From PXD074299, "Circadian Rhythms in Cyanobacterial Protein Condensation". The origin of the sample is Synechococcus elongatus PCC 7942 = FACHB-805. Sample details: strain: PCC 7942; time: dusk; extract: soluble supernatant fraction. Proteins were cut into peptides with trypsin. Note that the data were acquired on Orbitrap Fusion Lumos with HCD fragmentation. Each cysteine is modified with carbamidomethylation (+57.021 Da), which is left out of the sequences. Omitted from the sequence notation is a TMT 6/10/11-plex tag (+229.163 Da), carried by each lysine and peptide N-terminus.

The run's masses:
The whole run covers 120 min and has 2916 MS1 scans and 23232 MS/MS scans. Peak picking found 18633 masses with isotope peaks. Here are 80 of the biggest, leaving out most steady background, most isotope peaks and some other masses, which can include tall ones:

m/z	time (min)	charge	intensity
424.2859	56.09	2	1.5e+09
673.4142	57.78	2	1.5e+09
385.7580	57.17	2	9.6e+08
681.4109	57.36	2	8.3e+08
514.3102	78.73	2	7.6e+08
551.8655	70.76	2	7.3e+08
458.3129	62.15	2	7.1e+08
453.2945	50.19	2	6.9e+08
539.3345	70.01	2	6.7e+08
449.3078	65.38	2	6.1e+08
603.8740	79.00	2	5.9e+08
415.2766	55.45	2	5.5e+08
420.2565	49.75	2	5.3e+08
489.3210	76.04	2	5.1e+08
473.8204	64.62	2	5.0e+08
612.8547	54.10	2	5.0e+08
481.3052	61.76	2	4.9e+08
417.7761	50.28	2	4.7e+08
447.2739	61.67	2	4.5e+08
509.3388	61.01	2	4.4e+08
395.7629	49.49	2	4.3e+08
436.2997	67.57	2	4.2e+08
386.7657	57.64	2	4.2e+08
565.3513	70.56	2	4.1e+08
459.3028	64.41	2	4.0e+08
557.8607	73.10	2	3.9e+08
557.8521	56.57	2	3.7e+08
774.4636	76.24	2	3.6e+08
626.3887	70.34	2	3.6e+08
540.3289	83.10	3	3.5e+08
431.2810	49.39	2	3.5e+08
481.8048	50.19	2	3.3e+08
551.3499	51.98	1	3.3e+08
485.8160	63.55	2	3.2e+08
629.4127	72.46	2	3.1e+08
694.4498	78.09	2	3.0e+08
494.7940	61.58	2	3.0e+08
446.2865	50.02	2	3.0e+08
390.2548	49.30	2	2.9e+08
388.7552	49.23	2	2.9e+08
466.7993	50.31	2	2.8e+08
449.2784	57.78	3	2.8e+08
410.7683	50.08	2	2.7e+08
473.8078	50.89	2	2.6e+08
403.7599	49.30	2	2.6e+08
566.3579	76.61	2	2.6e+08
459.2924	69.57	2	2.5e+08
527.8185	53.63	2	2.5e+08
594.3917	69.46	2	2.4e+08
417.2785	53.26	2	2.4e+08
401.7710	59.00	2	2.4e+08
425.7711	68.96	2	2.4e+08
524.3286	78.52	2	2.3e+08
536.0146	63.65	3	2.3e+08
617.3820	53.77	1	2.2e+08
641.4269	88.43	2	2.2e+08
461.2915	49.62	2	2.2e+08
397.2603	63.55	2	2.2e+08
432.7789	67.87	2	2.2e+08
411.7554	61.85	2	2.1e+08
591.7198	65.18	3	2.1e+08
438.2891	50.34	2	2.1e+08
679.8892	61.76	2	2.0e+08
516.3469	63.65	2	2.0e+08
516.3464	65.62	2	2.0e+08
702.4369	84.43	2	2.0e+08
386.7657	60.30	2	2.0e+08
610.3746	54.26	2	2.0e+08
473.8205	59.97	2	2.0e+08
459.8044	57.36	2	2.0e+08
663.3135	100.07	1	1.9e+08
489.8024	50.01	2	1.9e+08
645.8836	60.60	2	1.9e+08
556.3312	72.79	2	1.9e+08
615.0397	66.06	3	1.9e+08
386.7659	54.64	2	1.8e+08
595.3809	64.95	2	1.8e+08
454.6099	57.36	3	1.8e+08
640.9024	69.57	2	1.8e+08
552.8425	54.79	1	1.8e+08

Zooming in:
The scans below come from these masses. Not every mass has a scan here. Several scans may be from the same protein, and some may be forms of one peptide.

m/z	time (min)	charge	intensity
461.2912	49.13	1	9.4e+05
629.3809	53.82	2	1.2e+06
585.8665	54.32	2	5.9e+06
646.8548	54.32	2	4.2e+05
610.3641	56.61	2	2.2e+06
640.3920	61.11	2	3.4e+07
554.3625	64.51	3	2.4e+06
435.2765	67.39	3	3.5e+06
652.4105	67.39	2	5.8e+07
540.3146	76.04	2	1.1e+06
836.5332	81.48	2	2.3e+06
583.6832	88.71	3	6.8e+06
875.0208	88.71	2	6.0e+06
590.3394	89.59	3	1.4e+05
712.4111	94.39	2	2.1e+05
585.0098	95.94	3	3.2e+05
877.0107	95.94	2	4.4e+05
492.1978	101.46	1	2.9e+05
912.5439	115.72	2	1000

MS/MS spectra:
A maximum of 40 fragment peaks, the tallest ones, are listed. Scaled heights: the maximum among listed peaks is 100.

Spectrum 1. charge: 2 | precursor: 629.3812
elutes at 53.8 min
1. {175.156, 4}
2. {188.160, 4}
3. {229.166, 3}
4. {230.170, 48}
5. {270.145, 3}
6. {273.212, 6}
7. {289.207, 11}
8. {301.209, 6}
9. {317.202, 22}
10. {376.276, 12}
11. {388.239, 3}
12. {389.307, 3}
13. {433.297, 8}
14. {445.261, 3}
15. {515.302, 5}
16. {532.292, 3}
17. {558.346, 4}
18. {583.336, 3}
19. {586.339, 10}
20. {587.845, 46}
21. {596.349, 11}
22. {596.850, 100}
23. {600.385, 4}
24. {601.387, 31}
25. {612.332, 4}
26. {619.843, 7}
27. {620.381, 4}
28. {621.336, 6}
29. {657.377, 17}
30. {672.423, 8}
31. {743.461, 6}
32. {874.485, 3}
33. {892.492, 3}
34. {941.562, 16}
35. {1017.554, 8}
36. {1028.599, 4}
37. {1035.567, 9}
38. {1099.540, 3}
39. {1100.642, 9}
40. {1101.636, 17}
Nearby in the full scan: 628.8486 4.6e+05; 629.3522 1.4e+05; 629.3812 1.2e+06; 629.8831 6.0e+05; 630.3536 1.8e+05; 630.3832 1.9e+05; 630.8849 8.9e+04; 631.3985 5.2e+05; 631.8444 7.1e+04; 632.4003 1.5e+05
Hits:
1. SPTAAPQK (prob. 0.99)
From: Sulfite reductase [ferredoxin] (sir, P30008)
Ions assigned:
376.28 y1
601.39 y3
672.42 y4
743.46 y5
941.56 y7
317.20 b1
515.30 b3
586.34 b4
657.38 b5
289.21 a1
558.35 a4
620.38 prec-H2O++
270.15 int(PTA)
230.17 whole tag

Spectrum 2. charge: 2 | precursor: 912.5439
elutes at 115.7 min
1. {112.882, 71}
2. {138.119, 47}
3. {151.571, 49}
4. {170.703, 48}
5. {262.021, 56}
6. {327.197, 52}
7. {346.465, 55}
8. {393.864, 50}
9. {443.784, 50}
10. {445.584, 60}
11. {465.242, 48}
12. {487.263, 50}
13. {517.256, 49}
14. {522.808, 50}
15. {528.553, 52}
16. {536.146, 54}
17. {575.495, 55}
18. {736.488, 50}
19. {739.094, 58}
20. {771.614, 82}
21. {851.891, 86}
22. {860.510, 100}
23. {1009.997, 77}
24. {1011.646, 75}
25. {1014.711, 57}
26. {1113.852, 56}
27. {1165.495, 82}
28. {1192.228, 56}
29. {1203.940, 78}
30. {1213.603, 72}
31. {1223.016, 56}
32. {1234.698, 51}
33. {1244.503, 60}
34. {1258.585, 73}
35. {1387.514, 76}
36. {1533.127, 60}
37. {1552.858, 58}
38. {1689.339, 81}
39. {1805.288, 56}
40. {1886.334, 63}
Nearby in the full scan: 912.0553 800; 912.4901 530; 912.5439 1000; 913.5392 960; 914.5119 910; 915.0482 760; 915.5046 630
Hits: unknown

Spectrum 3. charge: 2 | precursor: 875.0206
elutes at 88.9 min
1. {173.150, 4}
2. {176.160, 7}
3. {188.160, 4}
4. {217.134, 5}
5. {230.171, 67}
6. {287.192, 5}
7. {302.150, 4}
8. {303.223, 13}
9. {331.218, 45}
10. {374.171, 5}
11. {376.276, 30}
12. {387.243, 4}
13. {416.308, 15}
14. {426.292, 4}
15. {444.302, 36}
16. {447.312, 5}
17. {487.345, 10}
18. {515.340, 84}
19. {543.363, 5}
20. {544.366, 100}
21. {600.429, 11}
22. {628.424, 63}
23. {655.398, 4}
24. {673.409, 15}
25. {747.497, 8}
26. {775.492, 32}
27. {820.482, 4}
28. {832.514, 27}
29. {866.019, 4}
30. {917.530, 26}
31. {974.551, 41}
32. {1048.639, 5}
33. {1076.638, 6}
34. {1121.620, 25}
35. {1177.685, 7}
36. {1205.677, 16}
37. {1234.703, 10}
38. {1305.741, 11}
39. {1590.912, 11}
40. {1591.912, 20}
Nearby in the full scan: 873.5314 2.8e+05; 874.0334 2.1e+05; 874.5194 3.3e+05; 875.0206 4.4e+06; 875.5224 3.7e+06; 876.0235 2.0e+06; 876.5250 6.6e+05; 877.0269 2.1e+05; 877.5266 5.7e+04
Hits:
1. TIALFGPFEPAK (prob. 0.99)
From: Uncharacterized protein (Synpcc7942_0682, Q31QF5)
Ions assigned:
376.28 y1
447.31 y2
544.37 y3
673.41 y4
820.48 y5
917.53 y6
974.55 y7
1121.62 y8
1234.70 y9
1305.74 y10
331.22 b1
444.30 b2
515.34 b3
628.42 b4
775.49 b5
832.51 b6
1076.64 b8
1205.68 b9
655.40 y4-H2O
426.29 b2-H2O
303.22 a1
416.31 a2
487.35 a3
600.43 a4
747.50 a5
1048.64 a8
1177.69 a9
866.02 prec-H2O++
302.15 int(FGP)
374.17 int(PFE)
230.17 whole tag

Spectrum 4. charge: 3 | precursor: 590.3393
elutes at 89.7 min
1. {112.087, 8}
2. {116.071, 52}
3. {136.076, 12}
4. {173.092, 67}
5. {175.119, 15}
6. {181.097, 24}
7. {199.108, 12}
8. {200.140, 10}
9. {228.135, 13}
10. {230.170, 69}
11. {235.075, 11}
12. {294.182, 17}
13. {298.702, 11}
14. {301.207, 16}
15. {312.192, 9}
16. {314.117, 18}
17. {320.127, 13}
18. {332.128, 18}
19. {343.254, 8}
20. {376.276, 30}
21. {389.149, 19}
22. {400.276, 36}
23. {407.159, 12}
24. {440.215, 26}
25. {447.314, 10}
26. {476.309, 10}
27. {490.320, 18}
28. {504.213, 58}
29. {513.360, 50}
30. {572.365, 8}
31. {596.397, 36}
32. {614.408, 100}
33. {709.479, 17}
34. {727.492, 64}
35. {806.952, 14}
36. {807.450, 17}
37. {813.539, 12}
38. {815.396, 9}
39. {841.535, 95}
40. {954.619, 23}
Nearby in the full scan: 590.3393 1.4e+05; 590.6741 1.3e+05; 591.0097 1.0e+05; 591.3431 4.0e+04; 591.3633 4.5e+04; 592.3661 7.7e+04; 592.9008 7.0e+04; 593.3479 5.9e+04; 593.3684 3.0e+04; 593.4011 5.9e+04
Hits:
1. AVLTLNLPTLPSM(+15.99)GP (prob. 0.99)
From: Uncharacterized protein (Synpcc7942_2262, Q31KX7)
Ions assigned:
116.07 y1
173.09 y2
320.13 y3
407.16 y4
504.21 y5
815.40 y8
301.21 b1
400.28 b2
513.36 b3
614.41 b4
727.49 b5
841.54 b6
954.62 b7
389.15 y4-H2O
440.22 y5-CH4SO
596.40 b4-H2O
709.48 b5-H2O
813.54 a6
181.10 int(PT-H2O)
199.11 int(PT)
200.14 int(LN-CO)
228.14 int(LN)
235.08 int(SM(+15.99))
294.18 int(LPT-H2O)
312.19 int(LPT)
314.12 int(PSM(+15.99)-H2O)
332.13 int(PSM(+15.99))
230.17 whole tag

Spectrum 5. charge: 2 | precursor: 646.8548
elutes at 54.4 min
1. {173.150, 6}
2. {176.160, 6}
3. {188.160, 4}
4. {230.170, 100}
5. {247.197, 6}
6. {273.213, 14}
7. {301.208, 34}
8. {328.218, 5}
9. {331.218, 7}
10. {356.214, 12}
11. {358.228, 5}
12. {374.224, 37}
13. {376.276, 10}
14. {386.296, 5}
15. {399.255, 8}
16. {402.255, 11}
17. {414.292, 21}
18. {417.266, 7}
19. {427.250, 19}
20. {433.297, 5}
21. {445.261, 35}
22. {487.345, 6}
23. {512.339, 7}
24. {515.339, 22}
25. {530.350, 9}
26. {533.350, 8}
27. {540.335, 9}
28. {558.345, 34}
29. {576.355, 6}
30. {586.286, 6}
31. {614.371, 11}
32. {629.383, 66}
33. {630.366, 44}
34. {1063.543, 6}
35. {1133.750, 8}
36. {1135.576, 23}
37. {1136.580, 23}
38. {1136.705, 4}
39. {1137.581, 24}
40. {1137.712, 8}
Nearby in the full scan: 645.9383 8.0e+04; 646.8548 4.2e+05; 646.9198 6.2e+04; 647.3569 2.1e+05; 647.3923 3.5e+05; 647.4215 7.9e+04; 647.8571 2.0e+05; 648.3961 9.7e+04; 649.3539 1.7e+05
Hits:
1. AAADACQK (prob. 0.60)
From: Proton-translocating NADH-quinone oxidoreductase, chain L (Synpcc7942_1977, Q31LR2), if the peptide is right
Ions assigned:
376.28 y1
301.21 b1
273.21 a1
230.17 whole tag

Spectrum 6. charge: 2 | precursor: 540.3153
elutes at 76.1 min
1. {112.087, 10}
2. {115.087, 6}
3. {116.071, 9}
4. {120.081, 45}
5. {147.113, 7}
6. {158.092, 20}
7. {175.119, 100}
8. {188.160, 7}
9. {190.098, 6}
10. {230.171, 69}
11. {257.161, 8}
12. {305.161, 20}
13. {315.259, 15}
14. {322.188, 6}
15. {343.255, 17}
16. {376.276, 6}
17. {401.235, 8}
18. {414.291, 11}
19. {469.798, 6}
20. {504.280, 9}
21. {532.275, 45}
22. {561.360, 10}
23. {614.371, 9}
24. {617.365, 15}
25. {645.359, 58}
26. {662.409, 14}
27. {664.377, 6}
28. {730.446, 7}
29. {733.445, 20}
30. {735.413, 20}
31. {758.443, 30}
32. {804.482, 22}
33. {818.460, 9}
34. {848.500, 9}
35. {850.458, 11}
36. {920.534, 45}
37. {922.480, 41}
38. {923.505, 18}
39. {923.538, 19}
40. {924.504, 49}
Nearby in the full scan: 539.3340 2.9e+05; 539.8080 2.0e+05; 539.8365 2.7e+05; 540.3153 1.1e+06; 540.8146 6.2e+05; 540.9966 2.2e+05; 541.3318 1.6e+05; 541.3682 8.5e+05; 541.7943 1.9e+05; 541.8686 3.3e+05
Hits:
1. GGGMLLFR (prob. 0.90)
From: YCII-related domain-containing protein (Synpcc7942_1796, Q31M93)
Ions assigned:
175.12 y1
322.19 y2
401.24 b3
532.28 b4
645.36 b5
758.44 b6
158.09 y1-NH3
305.16 y2-NH3
504.28 a4
617.37 a5
730.45 a6
112.09 imm(R-NH3)
120.08 imm(F)
230.17 whole tag

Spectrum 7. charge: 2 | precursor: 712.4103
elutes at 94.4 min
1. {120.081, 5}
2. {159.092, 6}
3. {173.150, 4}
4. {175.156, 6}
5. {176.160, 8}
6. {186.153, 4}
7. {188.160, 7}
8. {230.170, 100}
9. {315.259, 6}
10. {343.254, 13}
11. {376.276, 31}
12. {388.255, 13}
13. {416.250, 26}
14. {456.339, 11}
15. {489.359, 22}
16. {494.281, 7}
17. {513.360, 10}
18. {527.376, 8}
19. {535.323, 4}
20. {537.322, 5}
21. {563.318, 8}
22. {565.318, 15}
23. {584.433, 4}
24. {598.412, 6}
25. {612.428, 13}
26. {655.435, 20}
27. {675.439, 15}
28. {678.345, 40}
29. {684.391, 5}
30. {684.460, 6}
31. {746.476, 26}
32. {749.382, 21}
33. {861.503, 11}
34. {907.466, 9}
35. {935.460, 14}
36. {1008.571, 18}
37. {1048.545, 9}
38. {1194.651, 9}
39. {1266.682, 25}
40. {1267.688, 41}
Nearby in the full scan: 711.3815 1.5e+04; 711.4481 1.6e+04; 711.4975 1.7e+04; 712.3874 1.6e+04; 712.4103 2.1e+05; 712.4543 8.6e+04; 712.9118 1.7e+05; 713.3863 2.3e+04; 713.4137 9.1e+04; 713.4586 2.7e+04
Hits:
1. WFDAWLK (prob. 0.99)
From: Xaa-Pro dipeptidyl-peptidase C-terminal domain-containing protein (Synpcc7942_0594, Q31QP3)
Ions assigned:
376.28 y1
489.36 y2
675.44 y3
746.48 y4
861.50 y5
1008.57 y6
416.25 b1
563.32 b2
678.35 b3
749.38 b4
935.46 b5
1048.55 b6
388.26 a1
535.32 a2
907.47 a5
120.08 imm(F)
159.09 imm(W)
230.17 whole tag

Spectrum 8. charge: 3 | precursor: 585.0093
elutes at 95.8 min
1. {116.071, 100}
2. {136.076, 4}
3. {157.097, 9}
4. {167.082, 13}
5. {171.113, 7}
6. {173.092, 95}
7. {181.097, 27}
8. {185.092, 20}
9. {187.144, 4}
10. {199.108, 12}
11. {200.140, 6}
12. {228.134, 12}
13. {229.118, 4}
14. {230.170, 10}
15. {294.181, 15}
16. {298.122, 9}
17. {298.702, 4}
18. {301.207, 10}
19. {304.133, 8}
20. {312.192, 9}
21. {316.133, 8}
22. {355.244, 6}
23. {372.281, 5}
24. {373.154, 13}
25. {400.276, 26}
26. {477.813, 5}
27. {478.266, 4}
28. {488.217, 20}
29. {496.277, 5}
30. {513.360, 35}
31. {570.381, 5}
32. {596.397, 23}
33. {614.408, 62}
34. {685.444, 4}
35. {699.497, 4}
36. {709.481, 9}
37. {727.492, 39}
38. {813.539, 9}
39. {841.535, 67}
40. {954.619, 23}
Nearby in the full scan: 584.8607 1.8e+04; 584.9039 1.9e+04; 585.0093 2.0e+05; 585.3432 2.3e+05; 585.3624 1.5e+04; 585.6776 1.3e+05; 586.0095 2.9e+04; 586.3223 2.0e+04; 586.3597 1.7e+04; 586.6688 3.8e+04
Compared with scan 4, the neutral mass is about 15.99 Da lighter. The peaks in common include that scan's b2, b3, b4, b5, b6, b7, y1 and y2. Moved by the same mass: scan 4's y3 to 304.13, y5 to 488.22.
Hits:
1. AVLTLNLPTLPSMGP (prob. 0.99)
From: Uncharacterized protein (Synpcc7942_2262, Q31KX7)
Ions assigned:
116.07 y1
173.09 y2
304.13 y3
488.22 y5
301.21 b1
400.28 b2
513.36 b3
614.41 b4
727.49 b5
841.54 b6
954.62 b7
373.15 y4-H2O
596.40 b4-H2O
709.48 b5-H2O
372.28 a2
699.50 a5
813.54 a6
157.10 int(PS-CO)
167.08 int(PS-H2O)
171.11 int(PT-CO)
181.10 int(PT-H2O)
185.09 int(PS)
199.11 int(PT)
200.14 int(LN-CO)
228.13 int(LN)
294.18 int(LPT-H2O)
298.12 int(PSM-H2O)
312.19 int(LPT)
316.13 int(PSM)
496.28 int(PTLPS)
230.17 whole tag

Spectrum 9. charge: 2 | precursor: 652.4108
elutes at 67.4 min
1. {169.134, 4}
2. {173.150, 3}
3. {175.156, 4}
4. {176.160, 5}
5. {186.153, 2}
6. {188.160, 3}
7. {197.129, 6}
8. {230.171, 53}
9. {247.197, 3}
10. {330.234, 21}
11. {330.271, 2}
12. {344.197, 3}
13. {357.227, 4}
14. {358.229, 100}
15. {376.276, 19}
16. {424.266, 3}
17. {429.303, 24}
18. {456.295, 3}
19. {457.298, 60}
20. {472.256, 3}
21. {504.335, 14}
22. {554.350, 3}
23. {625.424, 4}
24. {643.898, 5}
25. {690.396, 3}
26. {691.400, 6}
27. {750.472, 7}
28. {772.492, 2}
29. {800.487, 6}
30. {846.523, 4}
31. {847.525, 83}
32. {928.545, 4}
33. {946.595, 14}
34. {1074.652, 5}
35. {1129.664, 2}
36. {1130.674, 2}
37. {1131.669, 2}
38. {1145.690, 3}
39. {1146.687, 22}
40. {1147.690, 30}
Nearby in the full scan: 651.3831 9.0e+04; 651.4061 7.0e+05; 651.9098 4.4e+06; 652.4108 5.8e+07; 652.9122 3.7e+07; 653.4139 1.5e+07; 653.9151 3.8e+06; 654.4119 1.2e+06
Hits:
1. QVPVFQK (prob. 0.98)
From: phosphoglucomutase (alpha-D-glucose-1,6-bisphosphate-dependent) (Synpcc7942_0156, Q31RY1)
Ions assigned:
376.28 y1
504.34 y2
750.47 y4
847.53 y5
424.27 y5++
946.60 y6
358.23 b1
457.30 b2
554.35 b3
800.49 b5
928.55 b6
330.23 a1
429.30 a2
772.49 a5
643.90 prec-NH3++
169.13 int(VP-CO)
197.13 int(VP)
344.20 int(PVF)
472.26 int(PVFQ)
230.17 whole tag

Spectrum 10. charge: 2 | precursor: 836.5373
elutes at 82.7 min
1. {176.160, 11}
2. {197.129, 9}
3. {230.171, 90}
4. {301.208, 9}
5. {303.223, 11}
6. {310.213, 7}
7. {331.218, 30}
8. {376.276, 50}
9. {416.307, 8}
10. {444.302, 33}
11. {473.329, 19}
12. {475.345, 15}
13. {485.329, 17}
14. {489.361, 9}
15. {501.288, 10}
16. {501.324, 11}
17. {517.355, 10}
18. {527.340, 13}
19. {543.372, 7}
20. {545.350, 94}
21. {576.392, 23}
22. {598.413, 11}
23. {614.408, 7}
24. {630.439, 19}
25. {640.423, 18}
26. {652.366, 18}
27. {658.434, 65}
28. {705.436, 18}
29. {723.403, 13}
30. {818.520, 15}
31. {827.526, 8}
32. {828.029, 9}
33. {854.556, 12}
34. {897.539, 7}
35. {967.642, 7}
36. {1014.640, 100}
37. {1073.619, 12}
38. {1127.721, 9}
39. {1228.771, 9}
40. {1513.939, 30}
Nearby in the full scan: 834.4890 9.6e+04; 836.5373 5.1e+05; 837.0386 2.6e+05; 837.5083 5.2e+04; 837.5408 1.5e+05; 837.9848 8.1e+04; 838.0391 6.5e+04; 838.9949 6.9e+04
Hits:
1. TLTIPVIETVK (prob. 0.99)
From: Band 7 protein (SEA0026, Q54705)
Ions assigned:
376.28 y1
475.35 y2
576.39 y3
705.44 y4
818.52 y5
1014.64 y7
1127.72 y8
1228.77 y9
331.22 b1
444.30 b2
545.35 b3
658.43 b4
854.56 b6
967.64 b7
527.34 b3-H2O
640.42 b4-H2O
303.22 a1
416.31 a2
517.36 a3
630.44 a4
827.53 prec-H2O++
828.03 prec-NH3++
197.13 int(PV)
310.21 int(IPV)
230.17 whole tag

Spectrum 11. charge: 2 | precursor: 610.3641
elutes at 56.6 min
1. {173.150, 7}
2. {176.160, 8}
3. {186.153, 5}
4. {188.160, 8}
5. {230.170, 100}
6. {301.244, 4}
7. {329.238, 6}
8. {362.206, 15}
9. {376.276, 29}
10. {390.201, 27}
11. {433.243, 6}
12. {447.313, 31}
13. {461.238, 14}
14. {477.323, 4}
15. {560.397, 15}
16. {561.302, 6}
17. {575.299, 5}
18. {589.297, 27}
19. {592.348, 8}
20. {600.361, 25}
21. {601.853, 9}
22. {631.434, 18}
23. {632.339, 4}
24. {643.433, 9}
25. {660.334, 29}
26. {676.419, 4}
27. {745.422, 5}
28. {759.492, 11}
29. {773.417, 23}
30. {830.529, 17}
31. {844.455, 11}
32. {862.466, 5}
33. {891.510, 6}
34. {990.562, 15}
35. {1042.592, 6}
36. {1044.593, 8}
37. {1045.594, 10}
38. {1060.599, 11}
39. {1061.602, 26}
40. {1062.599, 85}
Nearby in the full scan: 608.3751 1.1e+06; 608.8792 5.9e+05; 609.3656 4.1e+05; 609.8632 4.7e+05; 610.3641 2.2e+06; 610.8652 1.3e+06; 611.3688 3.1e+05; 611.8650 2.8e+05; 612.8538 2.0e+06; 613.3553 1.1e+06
Hits:
1. CAQAIAK (prob. 0.99)
From: UDP-N-acetylmuramoylalanine--D-glutamate ligase (murD, Q31MM2)
Ions assigned:
376.28 y1
447.31 y2
560.40 y3
631.43 y4
759.49 y5
830.53 y6
390.20 b1
461.24 b2
589.30 b3
660.33 b4
773.42 b5
844.46 b6
362.21 a1
433.24 a2
561.30 a3
632.34 a4
745.42 a5
601.85 prec-NH3++
230.17 whole tag

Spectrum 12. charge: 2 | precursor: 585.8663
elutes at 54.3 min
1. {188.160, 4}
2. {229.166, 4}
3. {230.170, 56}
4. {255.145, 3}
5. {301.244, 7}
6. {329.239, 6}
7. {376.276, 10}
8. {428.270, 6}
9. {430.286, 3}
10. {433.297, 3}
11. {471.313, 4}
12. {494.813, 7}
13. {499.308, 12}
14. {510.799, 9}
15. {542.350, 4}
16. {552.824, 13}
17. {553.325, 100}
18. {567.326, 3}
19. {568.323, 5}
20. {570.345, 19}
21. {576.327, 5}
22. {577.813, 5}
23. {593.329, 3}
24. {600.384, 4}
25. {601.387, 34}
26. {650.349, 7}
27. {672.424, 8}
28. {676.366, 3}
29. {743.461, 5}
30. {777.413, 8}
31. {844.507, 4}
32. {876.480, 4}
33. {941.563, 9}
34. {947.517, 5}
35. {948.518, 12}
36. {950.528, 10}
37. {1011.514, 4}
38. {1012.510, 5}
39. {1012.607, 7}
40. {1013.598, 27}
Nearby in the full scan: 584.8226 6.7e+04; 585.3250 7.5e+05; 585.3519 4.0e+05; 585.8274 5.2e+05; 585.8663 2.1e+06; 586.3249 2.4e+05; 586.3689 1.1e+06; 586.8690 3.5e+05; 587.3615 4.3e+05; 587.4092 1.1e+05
Compared with scan 1, this peptide measures about 87.03 Da lighter. The peaks in common include scan 1's y1, y3, y4 and y5. Moved by the same mass: that scan's b3 to 428.27 (b2 here), b4 to 499.31 (b3 here), b5 to 570.35 (b4 here).
Hits:
1. PTAAPQK (prob. 0.99)
From: Sulfite reductase [ferredoxin] (sir, P30008)
Ions assigned:
376.28 y1
601.39 y3
672.42 y4
743.46 y5
844.51 y6
428.27 b2
499.31 b3
570.35 b4
471.31 a3
542.35 a4
230.17 whole tag

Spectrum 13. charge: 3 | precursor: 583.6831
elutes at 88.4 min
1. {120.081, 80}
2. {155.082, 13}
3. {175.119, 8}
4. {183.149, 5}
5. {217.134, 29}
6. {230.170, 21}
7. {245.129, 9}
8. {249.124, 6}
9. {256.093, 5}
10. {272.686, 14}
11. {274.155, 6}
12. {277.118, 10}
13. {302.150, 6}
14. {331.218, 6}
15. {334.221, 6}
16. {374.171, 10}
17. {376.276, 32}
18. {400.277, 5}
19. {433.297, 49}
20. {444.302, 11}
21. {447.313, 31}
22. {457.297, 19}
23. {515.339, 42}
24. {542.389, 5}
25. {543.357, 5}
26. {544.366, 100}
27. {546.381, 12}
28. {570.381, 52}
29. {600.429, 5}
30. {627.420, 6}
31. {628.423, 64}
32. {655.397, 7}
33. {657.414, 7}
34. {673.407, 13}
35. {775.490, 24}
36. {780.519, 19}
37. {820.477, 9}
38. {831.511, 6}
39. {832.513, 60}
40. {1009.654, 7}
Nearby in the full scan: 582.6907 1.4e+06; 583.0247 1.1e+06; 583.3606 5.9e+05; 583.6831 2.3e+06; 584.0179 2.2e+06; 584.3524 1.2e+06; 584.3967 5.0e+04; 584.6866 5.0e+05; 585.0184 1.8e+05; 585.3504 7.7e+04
The same neutral mass as scan 3, in a different charge state and at about the same time. Recurring here: that scan's b4, b5, b6, y1, y2, y3, y4 and y5.
Hits:
1. TIALFGPFEPAK (prob. 0.99)
From: Uncharacterized protein (Synpcc7942_0682, Q31QF5)
Ions assigned:
376.28 y1
447.31 y2
544.37 y3
272.69 y3++
673.41 y4
820.48 y5
331.22 b1
444.30 b2
515.34 b3
628.42 b4
775.49 b5
832.51 b6
655.40 y4-H2O
600.43 a4
155.08 int(GP)
217.13 int(PF-CO)
245.13 int(PF)
249.12 int(FE-CO)
277.12 int(FE)
302.15 int(FGP)
374.17 int(PFE)
120.08 imm(F)
230.17 whole tag

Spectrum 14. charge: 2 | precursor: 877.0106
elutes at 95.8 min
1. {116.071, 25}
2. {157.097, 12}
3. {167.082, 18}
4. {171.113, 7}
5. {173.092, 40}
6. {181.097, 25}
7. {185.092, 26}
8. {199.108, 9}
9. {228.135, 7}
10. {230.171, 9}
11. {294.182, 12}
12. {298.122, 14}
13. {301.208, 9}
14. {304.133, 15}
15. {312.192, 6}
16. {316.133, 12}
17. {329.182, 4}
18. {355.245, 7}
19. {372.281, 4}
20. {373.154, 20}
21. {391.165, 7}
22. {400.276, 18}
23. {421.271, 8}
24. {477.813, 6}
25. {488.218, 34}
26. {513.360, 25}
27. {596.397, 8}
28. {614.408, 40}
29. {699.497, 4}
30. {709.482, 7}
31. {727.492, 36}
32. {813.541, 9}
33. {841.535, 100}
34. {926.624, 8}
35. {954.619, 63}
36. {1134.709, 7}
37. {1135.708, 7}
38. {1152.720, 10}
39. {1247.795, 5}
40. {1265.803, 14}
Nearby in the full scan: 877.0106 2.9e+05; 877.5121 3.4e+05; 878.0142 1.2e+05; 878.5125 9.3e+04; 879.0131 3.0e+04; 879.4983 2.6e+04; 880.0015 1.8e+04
Same neutral mass as scan 8, in a different charge state and at about the same time. The peaks in common include that scan's b4, b5, b6, b7, y1, y2, y3 and y5.
Hits:
1. AVLTLNLPTLPSMGP (prob. 0.99)
From: Uncharacterized protein (Synpcc7942_2262, Q31KX7)
Ions assigned:
116.07 y1
173.09 y2
304.13 y3
391.17 y4
488.22 y5
301.21 b1
400.28 b2
513.36 b3
614.41 b4
727.49 b5
841.54 b6
954.62 b7
1152.72 b9
1265.80 b10
373.15 y4-H2O
596.40 b4-H2O
709.48 b5-H2O
1134.71 b9-H2O
1247.80 b10-H2O
372.28 a2
699.50 a5
813.54 a6
926.62 a7
157.10 int(PS-CO)
167.08 int(PS-H2O)
171.11 int(PT-CO)
181.10 int(PT-H2O)
185.09 int(PS)
199.11 int(PT)
228.14 int(LN)
294.18 int(LPT-H2O)
298.12 int(PSM-H2O)
312.19 int(LPT)
316.13 int(PSM)
329.18 int(TLN)
230.17 whole tag
1135.71 b9-H2O iso1

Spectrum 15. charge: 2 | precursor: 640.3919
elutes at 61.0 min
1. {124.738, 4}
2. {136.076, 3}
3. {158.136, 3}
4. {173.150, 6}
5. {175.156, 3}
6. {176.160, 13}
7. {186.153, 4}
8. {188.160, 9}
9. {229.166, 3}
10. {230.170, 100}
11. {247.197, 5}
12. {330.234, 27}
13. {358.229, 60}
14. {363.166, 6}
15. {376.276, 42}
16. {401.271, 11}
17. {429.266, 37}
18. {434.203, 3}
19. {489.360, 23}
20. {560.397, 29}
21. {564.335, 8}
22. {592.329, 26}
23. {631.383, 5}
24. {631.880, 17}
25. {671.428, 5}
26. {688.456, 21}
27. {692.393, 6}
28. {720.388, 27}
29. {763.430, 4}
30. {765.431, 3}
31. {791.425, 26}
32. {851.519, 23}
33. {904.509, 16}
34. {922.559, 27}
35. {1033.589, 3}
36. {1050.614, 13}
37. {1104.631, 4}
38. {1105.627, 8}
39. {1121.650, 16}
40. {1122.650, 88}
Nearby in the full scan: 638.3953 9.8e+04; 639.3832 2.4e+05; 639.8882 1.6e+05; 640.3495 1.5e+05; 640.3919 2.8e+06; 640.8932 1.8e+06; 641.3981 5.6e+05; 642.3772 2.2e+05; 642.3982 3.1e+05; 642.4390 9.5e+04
Hits:
1. QAYQALK (prob. 0.99)
From: Putative OxPP cycle protein OpcA (opcA, Q54709)
Ions assigned:
376.28 y1
489.36 y2
560.40 y3
688.46 y4
851.52 y5
922.56 y6
358.23 b1
429.27 b2
592.33 b3
720.39 b4
791.43 b5
904.51 b6
671.43 y4-NH3
330.23 a1
401.27 a2
564.34 a3
692.39 a4
763.43 a5
631.38 prec-H2O++
631.88 prec-NH3++
363.17 int(AYQ)
434.20 int(AYQA)
136.08 imm(Y)
230.17 whole tag

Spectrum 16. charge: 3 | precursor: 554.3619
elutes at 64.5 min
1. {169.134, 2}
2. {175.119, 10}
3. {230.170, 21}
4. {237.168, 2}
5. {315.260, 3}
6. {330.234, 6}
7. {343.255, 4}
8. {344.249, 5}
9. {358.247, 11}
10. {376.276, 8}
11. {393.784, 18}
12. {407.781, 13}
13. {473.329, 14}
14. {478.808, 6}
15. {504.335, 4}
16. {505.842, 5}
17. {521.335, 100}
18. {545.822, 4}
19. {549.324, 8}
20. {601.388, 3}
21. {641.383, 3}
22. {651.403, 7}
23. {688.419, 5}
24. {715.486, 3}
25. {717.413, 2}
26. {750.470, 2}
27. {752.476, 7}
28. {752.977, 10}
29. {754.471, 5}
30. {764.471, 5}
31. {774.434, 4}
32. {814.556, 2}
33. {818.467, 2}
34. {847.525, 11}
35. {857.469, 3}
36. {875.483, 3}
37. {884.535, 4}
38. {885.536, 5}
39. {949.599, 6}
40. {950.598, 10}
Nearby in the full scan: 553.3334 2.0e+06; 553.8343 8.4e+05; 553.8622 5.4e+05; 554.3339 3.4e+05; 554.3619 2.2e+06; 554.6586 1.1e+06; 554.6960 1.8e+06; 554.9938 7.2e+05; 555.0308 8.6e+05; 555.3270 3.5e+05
Relative to scan 9, this peptide measures about 357.26 Da heavier. Recurring here: scan 9's y1, y2, y4 and y5. Moved by the same mass: scan 9's b1 to 715.49 (b2 here), b2 to 814.56 (b3 here).
Hits:
1. KQVPVFQK (prob. 0.99)
From: phosphoglucomutase (alpha-D-glucose-1,6-bisphosphate-dependent) (Synpcc7942_0156, Q31RY1)
Ions assigned:
376.28 y1
504.34 y2
651.40 y3
750.47 y4
847.53 y5
715.49 b2
358.25 b2++
814.56 b3
407.78 b3++
505.84 b5++
230.17 whole tag

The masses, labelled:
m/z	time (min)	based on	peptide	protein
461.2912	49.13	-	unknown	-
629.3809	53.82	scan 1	SPTAAPQK	sir
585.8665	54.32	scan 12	PTAAPQK	sir
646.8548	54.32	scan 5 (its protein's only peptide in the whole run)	AAADACQK (uncertain)	Proton-translocating NADH-quinone oxidoreductase, chain L (Q31LR2), if the peptide is right (rests on one peptide)
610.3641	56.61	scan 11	CAQAIAK	murD
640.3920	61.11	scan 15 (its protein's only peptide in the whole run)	QAYQALK	opcA (rests on one peptide)
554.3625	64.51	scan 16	KQVPVFQK	phosphoglucomutase (alpha-D-glucose-1,6-bisphosphate-dependent) (Q31RY1)
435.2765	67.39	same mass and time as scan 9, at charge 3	QVPVFQK	phosphoglucomutase (alpha-D-glucose-1,6-bisphosphate-dependent) (Q31RY1)
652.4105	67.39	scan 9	QVPVFQK	phosphoglucomutase (alpha-D-glucose-1,6-bisphosphate-dependent) (Q31RY1)
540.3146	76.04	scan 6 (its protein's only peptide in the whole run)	GGGMLLFR	YCII-related domain-containing protein (Q31M93) (rests on one peptide)
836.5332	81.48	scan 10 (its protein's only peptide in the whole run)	TLTIPVIETVK	Band 7 protein (Q54705) (rests on one peptide)
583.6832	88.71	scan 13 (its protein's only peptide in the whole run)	TIALFGPFEPAK	Uncharacterized protein (Q31QF5) (rests on one peptide)
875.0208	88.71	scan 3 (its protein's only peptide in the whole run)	TIALFGPFEPAK	Uncharacterized protein (Q31QF5) (rests on one peptide)
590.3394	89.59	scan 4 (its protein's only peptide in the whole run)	AVLTLNLPTLPSM(+15.99)GP	Uncharacterized protein (Q31KX7) (rests on one peptide)
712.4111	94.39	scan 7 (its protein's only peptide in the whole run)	WFDAWLK	Xaa-Pro dipeptidyl-peptidase C-terminal domain-containing protein (Q31QP3) (rests on one peptide)
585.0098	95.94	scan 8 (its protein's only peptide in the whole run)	AVLTLNLPTLPSMGP	Uncharacterized protein (Q31KX7) (rests on one peptide)
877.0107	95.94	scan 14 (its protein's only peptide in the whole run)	AVLTLNLPTLPSMGP	Uncharacterized protein (Q31KX7) (rests on one peptide)
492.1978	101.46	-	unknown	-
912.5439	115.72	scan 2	unknown	-

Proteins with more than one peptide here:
- Scans 1 and 12: 2 peptides of Sulfite reductase [ferredoxin] (sir, P30008). These scans cover residues 2-9 of its 624 residues.
- Scans 9 and 16: 2 peptides of phosphoglucomutase (alpha-D-glucose-1,6-bisphosphate-dependent) (Synpcc7942_0156, Q31RY1). These scans cover residues 23-30 of its 543 residues.